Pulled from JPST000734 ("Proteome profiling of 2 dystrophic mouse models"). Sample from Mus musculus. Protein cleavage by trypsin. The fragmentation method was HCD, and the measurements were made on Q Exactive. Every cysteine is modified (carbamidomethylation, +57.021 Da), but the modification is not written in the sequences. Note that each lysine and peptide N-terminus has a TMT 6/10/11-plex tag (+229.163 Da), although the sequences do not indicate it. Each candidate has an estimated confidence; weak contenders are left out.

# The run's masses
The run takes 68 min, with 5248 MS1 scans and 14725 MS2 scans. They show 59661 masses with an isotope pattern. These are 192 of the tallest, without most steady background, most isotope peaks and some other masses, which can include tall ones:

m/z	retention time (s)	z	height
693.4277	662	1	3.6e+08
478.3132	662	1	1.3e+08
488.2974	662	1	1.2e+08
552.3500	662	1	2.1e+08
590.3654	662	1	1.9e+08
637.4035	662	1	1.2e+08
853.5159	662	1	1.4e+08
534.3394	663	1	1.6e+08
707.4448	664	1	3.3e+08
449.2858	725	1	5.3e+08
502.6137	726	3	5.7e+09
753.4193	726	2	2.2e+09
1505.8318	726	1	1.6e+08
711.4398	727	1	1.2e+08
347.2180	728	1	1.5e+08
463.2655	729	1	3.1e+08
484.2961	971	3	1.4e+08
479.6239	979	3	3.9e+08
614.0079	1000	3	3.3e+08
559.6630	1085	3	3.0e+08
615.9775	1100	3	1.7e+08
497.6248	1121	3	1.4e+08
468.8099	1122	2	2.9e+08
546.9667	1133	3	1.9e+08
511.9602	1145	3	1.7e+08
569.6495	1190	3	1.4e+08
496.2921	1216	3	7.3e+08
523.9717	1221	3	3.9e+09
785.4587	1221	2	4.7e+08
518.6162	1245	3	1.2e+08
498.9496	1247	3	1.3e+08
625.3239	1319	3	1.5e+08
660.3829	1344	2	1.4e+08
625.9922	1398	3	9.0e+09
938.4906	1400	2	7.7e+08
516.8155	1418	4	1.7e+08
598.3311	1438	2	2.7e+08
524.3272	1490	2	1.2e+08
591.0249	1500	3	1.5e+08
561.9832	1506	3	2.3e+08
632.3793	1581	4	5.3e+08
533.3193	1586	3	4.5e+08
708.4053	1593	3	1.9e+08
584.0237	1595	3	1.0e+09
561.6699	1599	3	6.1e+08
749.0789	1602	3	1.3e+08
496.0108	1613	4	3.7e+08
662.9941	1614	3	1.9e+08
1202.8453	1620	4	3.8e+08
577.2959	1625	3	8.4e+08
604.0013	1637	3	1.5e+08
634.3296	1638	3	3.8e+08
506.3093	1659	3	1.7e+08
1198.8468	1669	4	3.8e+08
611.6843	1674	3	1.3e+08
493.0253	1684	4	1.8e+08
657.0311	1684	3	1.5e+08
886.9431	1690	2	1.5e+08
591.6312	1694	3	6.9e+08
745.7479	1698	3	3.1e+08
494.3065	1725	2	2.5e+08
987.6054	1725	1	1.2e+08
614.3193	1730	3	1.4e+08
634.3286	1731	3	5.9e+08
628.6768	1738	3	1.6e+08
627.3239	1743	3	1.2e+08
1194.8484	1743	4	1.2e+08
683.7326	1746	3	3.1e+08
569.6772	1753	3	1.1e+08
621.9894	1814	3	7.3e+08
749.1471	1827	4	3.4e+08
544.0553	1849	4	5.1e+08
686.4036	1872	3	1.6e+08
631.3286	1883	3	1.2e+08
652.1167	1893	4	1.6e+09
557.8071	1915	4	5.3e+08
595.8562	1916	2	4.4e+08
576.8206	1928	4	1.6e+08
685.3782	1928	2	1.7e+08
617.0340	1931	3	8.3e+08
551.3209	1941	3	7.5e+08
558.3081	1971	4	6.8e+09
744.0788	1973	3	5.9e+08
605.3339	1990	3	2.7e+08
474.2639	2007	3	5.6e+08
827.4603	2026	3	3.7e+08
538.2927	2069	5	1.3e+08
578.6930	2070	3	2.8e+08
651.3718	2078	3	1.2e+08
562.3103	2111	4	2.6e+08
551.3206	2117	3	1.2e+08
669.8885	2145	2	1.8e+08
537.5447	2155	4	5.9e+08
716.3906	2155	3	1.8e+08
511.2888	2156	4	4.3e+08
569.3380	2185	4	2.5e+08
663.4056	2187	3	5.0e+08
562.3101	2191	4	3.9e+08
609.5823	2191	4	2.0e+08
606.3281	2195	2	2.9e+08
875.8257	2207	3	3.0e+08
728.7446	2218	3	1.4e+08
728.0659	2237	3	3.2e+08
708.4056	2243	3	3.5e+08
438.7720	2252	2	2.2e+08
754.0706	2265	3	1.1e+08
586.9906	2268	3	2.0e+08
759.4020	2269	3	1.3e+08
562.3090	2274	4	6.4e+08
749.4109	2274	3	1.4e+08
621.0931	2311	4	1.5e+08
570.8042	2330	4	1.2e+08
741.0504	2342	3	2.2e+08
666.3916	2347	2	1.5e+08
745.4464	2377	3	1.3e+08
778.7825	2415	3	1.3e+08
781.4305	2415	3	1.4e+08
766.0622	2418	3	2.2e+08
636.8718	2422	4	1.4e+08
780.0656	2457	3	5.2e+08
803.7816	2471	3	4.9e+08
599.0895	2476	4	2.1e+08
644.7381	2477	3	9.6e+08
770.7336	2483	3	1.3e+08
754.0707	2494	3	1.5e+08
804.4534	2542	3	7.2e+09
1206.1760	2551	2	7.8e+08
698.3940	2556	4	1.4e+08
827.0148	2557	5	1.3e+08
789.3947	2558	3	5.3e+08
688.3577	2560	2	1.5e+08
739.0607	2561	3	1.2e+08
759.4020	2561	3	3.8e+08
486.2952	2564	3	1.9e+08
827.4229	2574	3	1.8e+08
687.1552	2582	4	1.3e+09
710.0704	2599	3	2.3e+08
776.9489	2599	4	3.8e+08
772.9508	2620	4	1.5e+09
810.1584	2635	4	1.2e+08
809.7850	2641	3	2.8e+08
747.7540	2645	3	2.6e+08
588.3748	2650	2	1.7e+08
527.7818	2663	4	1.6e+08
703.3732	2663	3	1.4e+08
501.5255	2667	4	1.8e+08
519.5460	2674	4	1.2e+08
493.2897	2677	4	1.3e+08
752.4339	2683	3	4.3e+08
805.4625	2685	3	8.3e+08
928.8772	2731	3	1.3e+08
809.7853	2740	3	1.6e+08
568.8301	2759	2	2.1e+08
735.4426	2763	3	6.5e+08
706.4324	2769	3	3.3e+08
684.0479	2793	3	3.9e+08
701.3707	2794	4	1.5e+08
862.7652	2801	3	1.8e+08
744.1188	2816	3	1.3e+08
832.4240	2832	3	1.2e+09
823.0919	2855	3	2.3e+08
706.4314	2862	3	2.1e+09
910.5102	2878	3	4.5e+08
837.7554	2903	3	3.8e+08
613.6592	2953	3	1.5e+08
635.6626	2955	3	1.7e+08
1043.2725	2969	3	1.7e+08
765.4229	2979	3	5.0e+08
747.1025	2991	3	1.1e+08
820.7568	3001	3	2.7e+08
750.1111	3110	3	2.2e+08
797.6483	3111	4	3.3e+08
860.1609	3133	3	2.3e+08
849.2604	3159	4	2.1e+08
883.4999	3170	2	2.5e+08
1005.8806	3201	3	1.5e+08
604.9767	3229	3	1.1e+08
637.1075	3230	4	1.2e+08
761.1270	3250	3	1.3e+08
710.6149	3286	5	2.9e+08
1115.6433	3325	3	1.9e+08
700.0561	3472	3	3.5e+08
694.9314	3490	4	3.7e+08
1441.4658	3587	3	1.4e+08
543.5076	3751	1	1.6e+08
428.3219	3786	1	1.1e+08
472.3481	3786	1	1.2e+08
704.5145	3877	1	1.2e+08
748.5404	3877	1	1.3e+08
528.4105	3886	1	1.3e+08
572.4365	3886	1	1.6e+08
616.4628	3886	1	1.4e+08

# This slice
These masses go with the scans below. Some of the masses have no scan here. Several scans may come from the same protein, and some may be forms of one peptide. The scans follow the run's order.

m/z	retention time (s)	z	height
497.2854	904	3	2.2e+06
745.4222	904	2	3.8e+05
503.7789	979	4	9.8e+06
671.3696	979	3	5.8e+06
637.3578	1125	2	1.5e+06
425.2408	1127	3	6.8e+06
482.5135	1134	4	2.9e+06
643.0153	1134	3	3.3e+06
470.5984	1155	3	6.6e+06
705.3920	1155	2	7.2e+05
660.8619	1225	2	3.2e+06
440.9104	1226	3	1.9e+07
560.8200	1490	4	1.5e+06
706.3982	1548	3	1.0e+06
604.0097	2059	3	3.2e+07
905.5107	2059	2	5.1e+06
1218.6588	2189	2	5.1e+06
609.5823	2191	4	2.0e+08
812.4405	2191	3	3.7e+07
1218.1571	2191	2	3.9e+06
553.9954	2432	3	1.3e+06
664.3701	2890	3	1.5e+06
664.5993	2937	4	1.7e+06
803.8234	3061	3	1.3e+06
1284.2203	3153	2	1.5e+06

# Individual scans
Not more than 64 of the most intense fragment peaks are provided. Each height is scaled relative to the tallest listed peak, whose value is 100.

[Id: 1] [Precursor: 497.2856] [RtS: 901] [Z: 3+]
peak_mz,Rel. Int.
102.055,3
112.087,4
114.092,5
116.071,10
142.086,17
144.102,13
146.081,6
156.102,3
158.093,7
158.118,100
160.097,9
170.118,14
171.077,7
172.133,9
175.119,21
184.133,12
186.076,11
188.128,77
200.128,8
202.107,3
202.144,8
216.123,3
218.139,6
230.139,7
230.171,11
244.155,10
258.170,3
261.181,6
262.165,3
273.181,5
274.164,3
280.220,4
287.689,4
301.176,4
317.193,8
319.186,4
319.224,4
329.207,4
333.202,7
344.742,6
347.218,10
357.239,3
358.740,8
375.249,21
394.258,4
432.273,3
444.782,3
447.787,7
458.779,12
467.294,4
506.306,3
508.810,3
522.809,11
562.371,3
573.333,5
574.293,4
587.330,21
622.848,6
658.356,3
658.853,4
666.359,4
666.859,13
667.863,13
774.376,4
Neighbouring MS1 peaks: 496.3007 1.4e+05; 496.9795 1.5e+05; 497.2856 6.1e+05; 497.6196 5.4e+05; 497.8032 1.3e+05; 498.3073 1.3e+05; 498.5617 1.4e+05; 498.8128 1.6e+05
Possible peptides:
1. KEAEQEAAR [99%]
Matched peaks: 587.330: b6^2+; 175.119: y1; 458.779: b4^2+; 230.171: intact tag; 522.809: b5^2+; 358.740: b2^2+; 317.193: y3; 158.093: y1-NH3; 622.848: b7^2+; 774.376: y7; 574.293: y5; 112.087: imm R-NH3; 394.258: b3^2+; 102.055: imm E

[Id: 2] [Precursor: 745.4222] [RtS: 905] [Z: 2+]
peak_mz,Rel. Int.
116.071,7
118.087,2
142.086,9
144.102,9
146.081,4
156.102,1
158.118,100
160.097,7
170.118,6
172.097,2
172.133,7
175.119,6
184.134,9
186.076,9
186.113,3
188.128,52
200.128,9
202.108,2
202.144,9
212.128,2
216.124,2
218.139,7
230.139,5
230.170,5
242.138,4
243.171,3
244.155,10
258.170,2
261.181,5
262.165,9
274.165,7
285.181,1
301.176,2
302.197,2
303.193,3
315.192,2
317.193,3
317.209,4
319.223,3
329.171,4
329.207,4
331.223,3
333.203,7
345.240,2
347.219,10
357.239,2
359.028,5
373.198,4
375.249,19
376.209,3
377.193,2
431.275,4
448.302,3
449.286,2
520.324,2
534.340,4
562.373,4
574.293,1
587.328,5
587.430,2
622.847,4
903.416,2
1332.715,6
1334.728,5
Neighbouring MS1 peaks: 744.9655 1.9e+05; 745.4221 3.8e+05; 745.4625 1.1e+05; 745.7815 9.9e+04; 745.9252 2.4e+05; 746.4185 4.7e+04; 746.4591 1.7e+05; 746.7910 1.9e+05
The same neutral mass as scan 1, at another charge and at about the same time. Shared peaks include scan 1's b6^2+, b7^2+, y1, y3 and y5.
Possible peptides:
1. KEAEQEAAR [90%]
Matched peaks: 175.119: y1; 587.328: b6^2+; 230.170: intact tag; 622.847: b7^2+; 317.193: y3; 587.430: b1; 903.416: y8; 574.293: y5

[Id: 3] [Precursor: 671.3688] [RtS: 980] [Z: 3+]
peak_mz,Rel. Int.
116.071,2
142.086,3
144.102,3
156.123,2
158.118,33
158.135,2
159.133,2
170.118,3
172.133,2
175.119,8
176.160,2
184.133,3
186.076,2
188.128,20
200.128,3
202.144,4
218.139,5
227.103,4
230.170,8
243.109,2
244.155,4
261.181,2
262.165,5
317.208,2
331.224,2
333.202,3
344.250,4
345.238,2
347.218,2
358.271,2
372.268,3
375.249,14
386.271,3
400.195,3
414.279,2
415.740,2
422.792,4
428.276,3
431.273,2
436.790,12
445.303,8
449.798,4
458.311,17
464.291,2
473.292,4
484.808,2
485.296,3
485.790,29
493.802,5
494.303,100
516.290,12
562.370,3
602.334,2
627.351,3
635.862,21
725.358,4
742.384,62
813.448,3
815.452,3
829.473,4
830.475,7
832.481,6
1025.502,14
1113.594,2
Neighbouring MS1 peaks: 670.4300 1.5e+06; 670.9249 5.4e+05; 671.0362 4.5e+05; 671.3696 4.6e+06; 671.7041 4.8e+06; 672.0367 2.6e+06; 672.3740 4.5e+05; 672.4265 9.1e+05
Possible peptides:
1. RKEDPADPEVNQR [99%]
Matched peaks: 494.303: b4^2+; 742.384: y6; 485.790: b4-NH3^2+; 635.862: b7^2+; 1025.502: y9; 516.290: y4; 436.790: b3^2+; 230.170: intact tag; 175.119: y1; 725.358: y6-NH3; 227.103: int. PE; 428.276: b3-NH3^2+; 485.296: b4-H2O^2+; 386.271: b1; 627.351: b7-NH3^2+; 400.195: y3-NH3; 372.268: b2^2+; 243.109: int. NQ; 602.334: int. KED

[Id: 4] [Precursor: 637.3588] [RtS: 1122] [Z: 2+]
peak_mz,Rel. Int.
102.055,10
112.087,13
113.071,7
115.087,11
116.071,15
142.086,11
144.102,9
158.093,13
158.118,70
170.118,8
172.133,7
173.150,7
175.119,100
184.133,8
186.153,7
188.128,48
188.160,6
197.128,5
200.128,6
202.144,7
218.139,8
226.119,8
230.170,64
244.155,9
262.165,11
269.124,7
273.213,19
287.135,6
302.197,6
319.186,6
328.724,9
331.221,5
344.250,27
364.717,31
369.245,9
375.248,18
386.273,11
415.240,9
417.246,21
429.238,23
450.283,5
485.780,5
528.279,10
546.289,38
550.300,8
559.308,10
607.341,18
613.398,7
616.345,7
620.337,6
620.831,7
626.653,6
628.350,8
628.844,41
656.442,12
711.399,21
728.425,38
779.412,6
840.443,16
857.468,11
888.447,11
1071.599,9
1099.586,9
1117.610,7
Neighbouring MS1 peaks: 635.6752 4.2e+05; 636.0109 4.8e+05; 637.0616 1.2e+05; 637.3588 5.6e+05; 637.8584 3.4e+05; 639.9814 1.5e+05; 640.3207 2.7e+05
Possible peptides:
1. RINDEIER [99%]
Matched peaks: 175.119: y1; 230.170: intact tag; 628.844: prec-NH3^2+; 546.289: y4; 728.425: b4; 364.717: b4^2+; 429.238: b5^2+; 711.399: b4-NH3; 417.246: y3; 840.443: b5-NH3; 112.087: imm R-NH3; 158.093: y1-NH3; 386.273: b1; 857.468: b5; 888.447: y7; 102.055: imm E; 528.279: y4-H2O; 1071.599: a7; 1099.586: b7; 628.350: prec-H2O^2+; 550.300: b7^2+; 613.398: b3; 287.135: y2-NH3; 485.780: b6^2+

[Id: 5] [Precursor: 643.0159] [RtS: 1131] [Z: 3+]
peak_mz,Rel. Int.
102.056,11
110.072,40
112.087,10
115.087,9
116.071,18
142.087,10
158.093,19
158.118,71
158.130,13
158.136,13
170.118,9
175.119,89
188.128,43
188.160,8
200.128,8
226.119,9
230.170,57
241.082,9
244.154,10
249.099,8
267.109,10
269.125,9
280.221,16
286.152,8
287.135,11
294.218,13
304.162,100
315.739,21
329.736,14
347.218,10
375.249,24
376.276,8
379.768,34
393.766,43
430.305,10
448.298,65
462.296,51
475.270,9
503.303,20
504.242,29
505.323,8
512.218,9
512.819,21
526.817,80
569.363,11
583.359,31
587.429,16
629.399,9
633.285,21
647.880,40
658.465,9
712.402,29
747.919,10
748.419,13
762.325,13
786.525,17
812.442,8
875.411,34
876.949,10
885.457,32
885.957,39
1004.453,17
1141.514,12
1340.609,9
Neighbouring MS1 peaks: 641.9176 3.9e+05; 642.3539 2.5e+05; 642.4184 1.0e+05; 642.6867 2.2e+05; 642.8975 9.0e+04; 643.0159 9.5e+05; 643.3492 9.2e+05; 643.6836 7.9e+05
Possible peptides:
1. KAQHELEEAEER [99%]
Matched peaks: 304.162: y2; 175.119: y1; 526.817: b5^2+; 230.170: intact tag; 462.296: b4^2+; 393.766: b3^2+; 110.072: imm H; 647.880: b7^2+; 875.411: y7; 583.359: b6^2+; 712.402: b8^2+; 504.242: y4; 633.285: y5; 158.093: y1-NH3; 786.525: b3; 1004.453: y8; 587.429: b1; 329.736: b2^2+; 762.325: y6; 294.218: b1^2+; 748.419: b9^2+ 13C; 1141.514: y9; 102.056: imm E; 287.135: y2-NH3; 267.109: int. HE; 112.087: imm R-NH3; 747.919: b9^2+; 1340.609: y11; 658.465: b2; 286.152: y2-H2O; 812.442: b10^2+; 249.099: int. HE-H2O

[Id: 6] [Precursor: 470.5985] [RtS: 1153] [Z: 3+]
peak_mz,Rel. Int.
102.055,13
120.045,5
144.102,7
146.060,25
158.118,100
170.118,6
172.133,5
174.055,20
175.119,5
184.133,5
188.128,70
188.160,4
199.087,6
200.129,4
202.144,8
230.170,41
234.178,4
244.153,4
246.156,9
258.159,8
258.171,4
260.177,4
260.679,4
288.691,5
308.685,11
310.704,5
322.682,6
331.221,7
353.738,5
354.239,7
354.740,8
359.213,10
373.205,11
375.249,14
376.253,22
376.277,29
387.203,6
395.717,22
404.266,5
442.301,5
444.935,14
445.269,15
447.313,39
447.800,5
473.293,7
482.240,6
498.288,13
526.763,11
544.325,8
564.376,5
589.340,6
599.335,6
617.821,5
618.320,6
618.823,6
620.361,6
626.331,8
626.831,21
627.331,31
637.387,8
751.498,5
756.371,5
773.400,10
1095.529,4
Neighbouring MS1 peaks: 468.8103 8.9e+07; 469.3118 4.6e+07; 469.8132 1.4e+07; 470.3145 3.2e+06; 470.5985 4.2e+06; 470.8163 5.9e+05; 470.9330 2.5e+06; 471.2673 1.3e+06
Possible peptides:
1. EREEW[Trp->Kynurenin]AK [90%]
Matched peaks: 230.170: intact tag; 447.313: y2; 627.331: b3-NH3; 376.277: y1; 102.055: imm E; 498.288: b2-NH3; 359.213: b1; 773.400: b4; 637.387: y3; 258.159: b2^2+; 331.221: a1; 620.361: y3-NH3; 322.682: b3^2+; 387.203: b4^2+; 482.240: b5^2+; 756.371: b4-NH3

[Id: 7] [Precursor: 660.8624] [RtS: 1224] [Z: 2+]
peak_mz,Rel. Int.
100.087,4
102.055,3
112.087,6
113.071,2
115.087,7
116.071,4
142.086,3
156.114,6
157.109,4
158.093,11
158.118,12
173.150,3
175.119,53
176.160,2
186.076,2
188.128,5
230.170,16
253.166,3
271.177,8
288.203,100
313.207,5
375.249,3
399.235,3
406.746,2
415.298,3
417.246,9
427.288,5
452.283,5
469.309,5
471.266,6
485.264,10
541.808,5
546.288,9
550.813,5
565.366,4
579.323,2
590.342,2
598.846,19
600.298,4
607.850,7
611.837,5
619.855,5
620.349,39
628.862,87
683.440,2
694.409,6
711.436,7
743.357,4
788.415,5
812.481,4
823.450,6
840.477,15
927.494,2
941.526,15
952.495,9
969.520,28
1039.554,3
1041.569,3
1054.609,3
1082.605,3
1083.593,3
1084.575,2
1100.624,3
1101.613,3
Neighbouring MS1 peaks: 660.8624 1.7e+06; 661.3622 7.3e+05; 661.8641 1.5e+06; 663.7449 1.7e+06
Possible peptides:
1. M[Oxidation]RIEEEIR [99%]
Matched peaks: 288.203: y2; 628.862: prec-CH4SO^2+; 175.119: y1; 969.520: b6-CH4SO; 230.170: intact tag; 840.477: b5-CH4SO; 158.093: y1-NH3; 417.246: y3; 546.288: y4; 271.177: y2-NH3; 711.436: b4-CH4SO; 112.087: imm R-NH3; 469.309: b2-CH4SO; 788.415: y6; 157.109: y1-H2O; 1082.605: b7-CH4SO; 399.235: y3-H2O; 102.055: imm E; 927.494: y7-NH3

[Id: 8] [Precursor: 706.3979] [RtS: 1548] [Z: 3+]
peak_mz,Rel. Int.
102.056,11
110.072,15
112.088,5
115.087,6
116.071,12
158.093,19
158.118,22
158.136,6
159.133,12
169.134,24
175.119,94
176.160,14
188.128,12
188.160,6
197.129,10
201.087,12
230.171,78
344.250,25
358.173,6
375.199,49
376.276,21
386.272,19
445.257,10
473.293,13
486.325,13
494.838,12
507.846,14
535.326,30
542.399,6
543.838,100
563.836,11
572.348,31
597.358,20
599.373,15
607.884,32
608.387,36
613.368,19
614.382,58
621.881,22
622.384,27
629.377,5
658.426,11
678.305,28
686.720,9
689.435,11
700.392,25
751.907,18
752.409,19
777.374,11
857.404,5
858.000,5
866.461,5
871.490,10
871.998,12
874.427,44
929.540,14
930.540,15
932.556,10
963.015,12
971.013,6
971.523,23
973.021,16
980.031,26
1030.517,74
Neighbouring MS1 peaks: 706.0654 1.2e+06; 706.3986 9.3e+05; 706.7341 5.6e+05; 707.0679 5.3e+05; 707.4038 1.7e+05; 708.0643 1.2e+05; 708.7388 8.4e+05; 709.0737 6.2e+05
Possible peptides:
1. RLDKDGVPVSSEAER via the M+1 peak [99%]
Matched peaks: 543.838: b5^2+; 175.119: y1; 230.171: intact tag; 1030.517: y10; 614.382: b3; 375.199: y3; 874.427: y8; 572.348: b6^2+; 535.326: b5-NH3^2+; 678.305: y6; 622.384: b7^2+ 13C; 700.392: prec-NH3^3+; 169.134: int. VP-CO; 621.881: b7^2+; 597.358: b3-NH3; 158.093: y1-NH3; 386.272: b1; 613.368: b7-NH3^2+; 752.409: y12^2+ 13C; 751.907: y12^2+; 486.325: b4^2+; 473.293: int. DK; 871.998: b12^2+ 13C; 201.087: int. EA; 963.015: b14-NH3^2+; 102.056: imm E; 563.836: b6-NH3^2+; 777.374: y7; 871.490: b12^2+; 197.129: int. VP; 358.173: y3-NH3; 112.088: imm R-NH3; 857.404: y8-NH3

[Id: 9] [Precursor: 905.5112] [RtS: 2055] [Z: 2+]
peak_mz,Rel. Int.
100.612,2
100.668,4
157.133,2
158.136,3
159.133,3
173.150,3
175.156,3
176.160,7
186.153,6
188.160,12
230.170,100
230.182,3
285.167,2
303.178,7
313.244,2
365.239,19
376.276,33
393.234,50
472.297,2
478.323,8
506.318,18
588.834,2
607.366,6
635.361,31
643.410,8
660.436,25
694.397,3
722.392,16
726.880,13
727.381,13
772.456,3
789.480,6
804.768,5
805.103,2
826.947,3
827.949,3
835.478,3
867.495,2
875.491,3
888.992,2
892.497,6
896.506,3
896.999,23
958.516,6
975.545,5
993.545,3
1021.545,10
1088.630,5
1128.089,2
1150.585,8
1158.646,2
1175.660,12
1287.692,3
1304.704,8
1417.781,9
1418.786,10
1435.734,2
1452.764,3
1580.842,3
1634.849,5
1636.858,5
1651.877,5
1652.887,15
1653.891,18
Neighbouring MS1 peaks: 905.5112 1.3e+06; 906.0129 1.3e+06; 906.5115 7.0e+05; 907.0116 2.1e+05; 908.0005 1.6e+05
Possible peptides:
1. YLESLGEEQRK [99%]
Matched peaks: 230.170: intact tag; 393.234: b1; 376.276: y1; 635.361: b3; 660.436: y3; 896.999: prec-NH3^2+; 365.239: a1; 506.318: b2; 722.392: b4; 1175.660: y8; 1418.786: y10 13C; 1021.545: b7; 1417.781: y10; 478.323: a2; 1150.585: b8; 1304.704: y9; 643.410: y3-NH3; 607.366: a3; 958.516: y6-NH3; 892.497: b6; 789.480: y4; 1088.630: y7; 975.545: y6; 772.456: y4-NH3; 694.397: a4; 835.478: b5; 896.506: prec-H2O^2+; 993.545: a7; 285.167: int. QR

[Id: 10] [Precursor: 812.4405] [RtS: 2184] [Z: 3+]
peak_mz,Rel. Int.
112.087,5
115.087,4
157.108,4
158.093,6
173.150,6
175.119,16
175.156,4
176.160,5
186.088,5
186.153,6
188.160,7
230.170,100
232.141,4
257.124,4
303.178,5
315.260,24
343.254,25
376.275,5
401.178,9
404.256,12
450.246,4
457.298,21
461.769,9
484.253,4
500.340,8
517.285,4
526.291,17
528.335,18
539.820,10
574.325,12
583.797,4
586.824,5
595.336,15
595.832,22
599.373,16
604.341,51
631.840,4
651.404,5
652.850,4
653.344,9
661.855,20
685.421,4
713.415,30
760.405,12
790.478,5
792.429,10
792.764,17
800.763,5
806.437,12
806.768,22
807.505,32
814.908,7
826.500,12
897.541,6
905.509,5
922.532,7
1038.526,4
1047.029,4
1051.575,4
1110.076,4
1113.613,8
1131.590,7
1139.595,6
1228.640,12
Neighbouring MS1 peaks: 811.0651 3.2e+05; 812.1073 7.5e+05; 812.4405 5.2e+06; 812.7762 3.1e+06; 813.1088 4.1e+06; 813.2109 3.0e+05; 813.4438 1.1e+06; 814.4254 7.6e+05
Possible peptides:
1. INAANIATDDERDKFAGR [99%]
Matched peaks: 230.170: intact tag; 604.341: y8^2+; 807.505: y5; 713.415: b5; 343.254: b1; 315.260: a1; 806.768: prec-NH3^3+; 595.832: y8-NH3^2+; 457.298: b2; 661.855: y9^2+; 528.335: b3; 599.373: b4; 175.119: y1; 595.336: y8-H2O^2+; 806.437: prec-H2O^3+; 826.500: b6; 404.256: y5^2+; 1228.640: b10; 539.820: y7^2+; 401.178: int. DER; 461.769: y6^2+; 653.344: y9-NH3^2+; 1113.613: b9; 500.340: a3; 814.908: b13^2+; 922.532: y6; 897.541: b7; 158.093: y1-NH3; 186.088: int. NA; 112.087: imm R-NH3; 790.478: y5-NH3; 303.178: y3; 905.509: y6-NH3; 1047.029: y17^2+; 1038.526: y17-NH3^2+; 685.421: a5; 450.246: y4; 257.124: int. NAA; 157.108: y1-H2O; 232.141: y2; 652.850: y9-H2O^2+

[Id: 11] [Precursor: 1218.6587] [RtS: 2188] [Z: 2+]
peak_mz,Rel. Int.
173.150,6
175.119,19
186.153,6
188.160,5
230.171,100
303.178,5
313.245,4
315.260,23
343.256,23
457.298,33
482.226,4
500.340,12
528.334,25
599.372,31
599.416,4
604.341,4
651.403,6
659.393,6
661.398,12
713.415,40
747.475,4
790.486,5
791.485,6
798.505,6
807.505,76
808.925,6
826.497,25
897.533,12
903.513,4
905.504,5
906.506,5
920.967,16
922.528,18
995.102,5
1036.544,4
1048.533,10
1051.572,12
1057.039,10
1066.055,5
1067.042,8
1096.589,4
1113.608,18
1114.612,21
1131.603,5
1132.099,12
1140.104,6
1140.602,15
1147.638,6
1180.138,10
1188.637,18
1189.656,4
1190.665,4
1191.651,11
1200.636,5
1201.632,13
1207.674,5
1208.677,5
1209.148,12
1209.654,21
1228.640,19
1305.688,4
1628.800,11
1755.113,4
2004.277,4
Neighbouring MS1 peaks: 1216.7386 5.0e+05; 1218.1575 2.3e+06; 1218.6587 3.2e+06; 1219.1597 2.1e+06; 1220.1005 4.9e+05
Possible peptides:
1. INAANIATDDERDKFAGR via the M+1 peak [98%]
Matched peaks: 230.171: intact tag; 807.505: y5; 713.415: b5; 457.298: b2; 599.372: b4; 826.497: b6; 528.334: b3; 315.260: a1; 343.256: b1; 1209.654: prec-NH3^2+; 1114.612: b9 13C; 175.119: y1; 1228.640: b10; 922.528: y6; 1113.608: b9; 1201.632: a10 13C; 1209.148: prec-H2O^2+; 897.533: b7; 500.340: a3; 1628.800: b13; 798.505: a6; 791.485: y5-NH3 13C; 1208.677: y8 13C; 906.506: y6-NH3 13C; 790.486: y5-NH3; 905.504: y6-NH3; 1207.674: y8; 1200.636: a10; 303.178: y3; 1096.589: b9-NH3; 1190.665: y8-H2O 13C; 1305.688: y9-NH3; 1189.656: y8-H2O

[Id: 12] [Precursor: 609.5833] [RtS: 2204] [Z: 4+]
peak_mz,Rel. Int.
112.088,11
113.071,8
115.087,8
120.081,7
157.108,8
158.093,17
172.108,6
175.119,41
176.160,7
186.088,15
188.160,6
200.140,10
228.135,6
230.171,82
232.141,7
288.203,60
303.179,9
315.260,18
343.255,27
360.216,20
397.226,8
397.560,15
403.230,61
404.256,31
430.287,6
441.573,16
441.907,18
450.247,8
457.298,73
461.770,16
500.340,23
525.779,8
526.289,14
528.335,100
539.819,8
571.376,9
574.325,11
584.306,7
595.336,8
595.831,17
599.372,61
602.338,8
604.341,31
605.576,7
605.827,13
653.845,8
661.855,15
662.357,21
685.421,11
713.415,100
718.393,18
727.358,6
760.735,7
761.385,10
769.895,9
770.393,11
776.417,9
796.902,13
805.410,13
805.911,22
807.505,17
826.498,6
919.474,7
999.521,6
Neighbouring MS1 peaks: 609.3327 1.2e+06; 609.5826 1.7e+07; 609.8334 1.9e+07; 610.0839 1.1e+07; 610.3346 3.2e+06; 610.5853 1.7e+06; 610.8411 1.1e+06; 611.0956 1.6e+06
Same neutral mass as scan 10, at another charge and at about the same time. Shared peaks include that scan's y3, y4, y5, y5^2+, y6^2+, y7^2+, y8^2+ and y9^2+.
Possible peptides:
1. INAANIATDDERDKFAGR [99%]
Matched peaks: 528.335: b3; 713.415: b5; 230.171: intact tag; 457.298: b2; 599.372: b4; 403.230: y8^3+; 175.119: y1; 404.256: y5^2+; 604.341: y8^2+; 343.255: b1; 500.340: a3; 805.911: b13-H2O^2+; 662.357: y9^2+ 13C; 360.216: y7^3+; 441.907: y9^3+ 13C; 315.260: a1; 807.505: y5; 595.831: y8-NH3^2+; 158.093: y1-NH3; 461.770: y6^2+; 441.573: y9^3+; 186.088: int. NA; 661.855: y9^2+; 805.410: y12^2+; 796.902: y12-NH3^2+; 770.393: y11^2+ 13C; 112.088: imm R-NH3; 685.421: a5; 761.385: y11-NH3^2+; 200.140: int. NI-CO; 571.376: a4; 303.179: y3; 769.895: y11^2+; 450.247: y4; 539.819: y7^2+; 595.336: y8-H2O^2+; 157.108: y1-H2O; 232.141: y2; 120.081: imm F; 826.498: b6; 228.135: int. NI

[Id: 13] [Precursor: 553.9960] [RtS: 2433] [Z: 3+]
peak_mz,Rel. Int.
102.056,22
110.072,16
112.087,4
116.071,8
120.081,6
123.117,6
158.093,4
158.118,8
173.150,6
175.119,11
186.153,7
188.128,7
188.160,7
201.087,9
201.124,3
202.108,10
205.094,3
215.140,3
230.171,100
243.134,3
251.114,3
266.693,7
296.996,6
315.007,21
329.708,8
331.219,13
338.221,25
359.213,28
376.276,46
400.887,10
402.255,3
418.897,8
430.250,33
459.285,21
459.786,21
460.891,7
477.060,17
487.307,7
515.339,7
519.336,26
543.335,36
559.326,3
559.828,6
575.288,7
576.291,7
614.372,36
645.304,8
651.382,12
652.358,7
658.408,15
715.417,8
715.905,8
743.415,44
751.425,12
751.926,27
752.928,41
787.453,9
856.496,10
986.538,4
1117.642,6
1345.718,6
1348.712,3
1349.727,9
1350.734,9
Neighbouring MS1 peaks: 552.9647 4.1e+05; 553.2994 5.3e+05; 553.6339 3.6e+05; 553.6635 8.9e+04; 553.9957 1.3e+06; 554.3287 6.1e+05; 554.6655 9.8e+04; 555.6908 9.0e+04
Possible peptides:
1. EAIAELERE[Methyl]K [85%]
2. something else [15%]
Matched peaks: 230.171: intact tag; 376.276: y1; 743.415: b5; 543.335: b3; 614.372: b4; 430.250: b2; 359.213: b1; 519.336: y2; 338.221: y3^2+; 102.056: imm E; 459.786: y5^2+ 13C; 459.285: y5^2+; 658.408: y3-NH3; 331.219: a1; 651.382: y9^2+; 856.496: b6; 201.087: int. AE; 787.453: y4-NH3; 715.417: a5; 329.708: y3-NH3^2+; 515.339: a3; 1117.642: y7; 112.087: imm R-NH3; 243.134: int. EL; 215.140: int. EL-CO; 559.326: y7^2+; 402.255: a2

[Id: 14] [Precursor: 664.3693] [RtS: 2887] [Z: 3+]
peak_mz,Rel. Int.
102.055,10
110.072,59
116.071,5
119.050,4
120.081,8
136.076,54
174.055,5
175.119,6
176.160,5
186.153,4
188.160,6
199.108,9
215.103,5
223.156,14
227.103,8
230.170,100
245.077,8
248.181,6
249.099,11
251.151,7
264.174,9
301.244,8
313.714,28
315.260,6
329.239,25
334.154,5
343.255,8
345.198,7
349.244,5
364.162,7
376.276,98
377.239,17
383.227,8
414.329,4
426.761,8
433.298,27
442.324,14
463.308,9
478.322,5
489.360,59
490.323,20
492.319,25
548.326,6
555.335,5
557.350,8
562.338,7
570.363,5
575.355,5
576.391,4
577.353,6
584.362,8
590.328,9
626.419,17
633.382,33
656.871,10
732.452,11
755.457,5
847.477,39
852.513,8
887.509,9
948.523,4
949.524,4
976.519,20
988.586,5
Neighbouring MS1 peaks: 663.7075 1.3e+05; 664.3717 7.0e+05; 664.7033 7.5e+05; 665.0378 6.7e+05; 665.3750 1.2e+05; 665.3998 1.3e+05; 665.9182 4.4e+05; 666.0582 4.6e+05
Possible peptides:
1. FLE[Methyl]VDEYPEHIK [90%]
Matched peaks: 230.170: intact tag; 376.276: y1; 489.360: y2; 110.072: imm H; 136.076: imm Y; 847.477: b5; 633.382: b3; 313.714: y3^2+; 490.323: b2; 976.519: b6; 377.239: b1; 626.419: y3; 223.156: int. HI-CO; 732.452: b4; 102.055: imm E; 199.108: int. PE-CO; 120.081: imm F; 227.103: int. PE; 426.761: y5^2+; 852.513: y5; 245.077: int. DE; 251.151: int. HI; 364.162: int. PEH; 215.103: int. VD; 755.457: y4; 349.244: a1; 949.524: a6 13C; 948.523: a6

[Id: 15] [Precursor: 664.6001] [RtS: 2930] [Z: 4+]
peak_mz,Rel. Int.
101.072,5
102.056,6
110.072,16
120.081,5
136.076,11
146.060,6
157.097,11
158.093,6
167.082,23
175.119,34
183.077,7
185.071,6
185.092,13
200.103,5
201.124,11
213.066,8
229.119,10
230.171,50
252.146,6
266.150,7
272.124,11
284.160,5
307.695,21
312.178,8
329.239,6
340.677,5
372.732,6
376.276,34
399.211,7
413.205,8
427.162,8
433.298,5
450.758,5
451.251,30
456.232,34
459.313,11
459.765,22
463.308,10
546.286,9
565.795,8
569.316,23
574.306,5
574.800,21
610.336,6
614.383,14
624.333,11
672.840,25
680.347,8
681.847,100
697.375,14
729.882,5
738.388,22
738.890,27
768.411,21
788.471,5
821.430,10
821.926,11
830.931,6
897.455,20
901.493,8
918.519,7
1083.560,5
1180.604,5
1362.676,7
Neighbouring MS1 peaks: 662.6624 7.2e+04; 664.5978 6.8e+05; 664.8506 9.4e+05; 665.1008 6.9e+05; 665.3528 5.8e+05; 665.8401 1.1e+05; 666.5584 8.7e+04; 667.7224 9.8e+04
Possible peptides:
1. RIDSAEW[Trp->Kynurenin]GVDLPSVEAQLGSHR [90%]
Matched peaks: 681.847: b10^2+; 230.171: intact tag; 175.119: y1; 456.232: y4; 451.251: b6^2+; 738.890: b11^2+ 13C; 672.840: b10-H2O^2+; 167.082: int. PS-H2O; 569.316: y5; 738.388: b11^2+; 574.800: b8^2+; 307.695: b3^2+; 768.411: y7; 897.455: y8; 110.072: imm H; 697.375: y6; 614.383: b3; 185.092: int. PS; 624.333: b9^2+; 201.124: int. ID-CO; 821.926: b13-NH3^2+; 157.097: int. GV; 272.124: int. GVD; 229.119: int. ID; 821.430: b13-H2O^2+; 546.286: b7^2+; 901.493: b6; 312.178: y2; 680.347: y6-NH3; 565.795: b8-H2O^2+; 413.205: int. DLPS; 1362.676: b10; 266.150: int. PSV-H2O; 399.211: y3; 158.093: y1-NH3; 102.056: imm E; 284.160: int. PSV; 729.882: b11-NH3^2+; 200.103: int. AQ; 1180.604: y11; 1083.560: y10; 340.677: y6-NH3^2+; 101.072: imm Q

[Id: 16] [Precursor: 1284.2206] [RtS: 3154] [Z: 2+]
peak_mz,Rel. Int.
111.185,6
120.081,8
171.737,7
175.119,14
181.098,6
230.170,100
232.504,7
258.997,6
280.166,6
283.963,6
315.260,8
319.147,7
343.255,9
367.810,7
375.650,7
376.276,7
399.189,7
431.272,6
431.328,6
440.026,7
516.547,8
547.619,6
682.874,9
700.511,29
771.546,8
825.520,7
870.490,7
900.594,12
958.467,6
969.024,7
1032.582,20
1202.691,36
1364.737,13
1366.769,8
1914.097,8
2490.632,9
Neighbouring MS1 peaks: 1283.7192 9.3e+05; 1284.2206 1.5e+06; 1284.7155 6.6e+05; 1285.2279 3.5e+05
Possible peptides:
1. IKAEYEGDGIPTVFVSVAGR via the M+1 peak [90%]
Matched peaks: 230.170: intact tag; 1202.691: y12; 700.511: b2; 1032.582: y10; 175.119: y1; 1364.737: b8; 900.594: b4; 343.255: b1; 120.081: imm F; 315.260: a1; 771.546: b3

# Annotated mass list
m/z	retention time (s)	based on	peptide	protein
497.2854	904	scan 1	KEAEQEAAR	Plec
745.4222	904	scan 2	KEAEQEAAR	Plec
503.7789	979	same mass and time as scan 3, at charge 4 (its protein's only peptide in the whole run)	RKEDPADPEVNQR	Kank2 (rests on one peptide)
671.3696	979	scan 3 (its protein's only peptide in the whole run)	RKEDPADPEVNQR	Kank2 (rests on one peptide)
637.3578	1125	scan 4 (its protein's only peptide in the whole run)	RINDEIER	Gnaq (rests on one peptide)
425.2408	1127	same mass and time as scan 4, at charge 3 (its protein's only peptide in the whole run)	RINDEIER	Gnaq (rests on one peptide)
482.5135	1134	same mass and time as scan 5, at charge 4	KAQHELEEAEER	Myh3
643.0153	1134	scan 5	KAQHELEEAEER	Myh3
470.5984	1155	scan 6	EREEW[Trp->Kynurenin]AK	Uqcrb
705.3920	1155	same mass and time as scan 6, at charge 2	EREEW[Trp->Kynurenin]AK	Uqcrb
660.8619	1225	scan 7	M[Oxidation]RIEEEIR	Plec
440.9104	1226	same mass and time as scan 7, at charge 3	M[Oxidation]RIEEEIR	Plec
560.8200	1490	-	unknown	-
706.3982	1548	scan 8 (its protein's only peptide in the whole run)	RLDKDGVPVSSEAER via the M+1 peak	Ergic3 (rests on one peptide)
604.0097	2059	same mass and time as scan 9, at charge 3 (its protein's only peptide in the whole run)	YLESLGEEQRK	Nucb1 (rests on one peptide)
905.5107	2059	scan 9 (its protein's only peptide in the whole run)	YLESLGEEQRK	Nucb1 (rests on one peptide)
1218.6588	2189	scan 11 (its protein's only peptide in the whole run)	INAANIATDDERDKFAGR via the M+1 peak	Atp1b2 (rests on one peptide)
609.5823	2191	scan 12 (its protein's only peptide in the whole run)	INAANIATDDERDKFAGR	Atp1b2 (rests on one peptide)
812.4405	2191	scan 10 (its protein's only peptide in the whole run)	INAANIATDDERDKFAGR	Atp1b2 (rests on one peptide)
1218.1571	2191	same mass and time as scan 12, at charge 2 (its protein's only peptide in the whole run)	INAANIATDDERDKFAGR	Atp1b2 (rests on one peptide)
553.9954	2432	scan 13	EAIAELERE[Methyl]K	Plec
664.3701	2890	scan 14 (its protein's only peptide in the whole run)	FLE[Methyl]VDEYPEHIK	Usp47 (rests on one peptide)
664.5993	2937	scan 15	RIDSAEW[Trp->Kynurenin]GVDLPSVEAQLGSHR	Plec
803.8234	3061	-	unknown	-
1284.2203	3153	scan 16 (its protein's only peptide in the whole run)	IKAEYEGDGIPTVFVSVAGR via the M+1 peak	Paics (rests on one peptide)

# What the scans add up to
- Scans 1, 2, 7, 13 and 15: 4 peptides of Plectin (Plec, Q9QXS1). These scans cover residues 683-704, 1593-1600, 2285-2293 and 2595-2604 of its 4691 residues.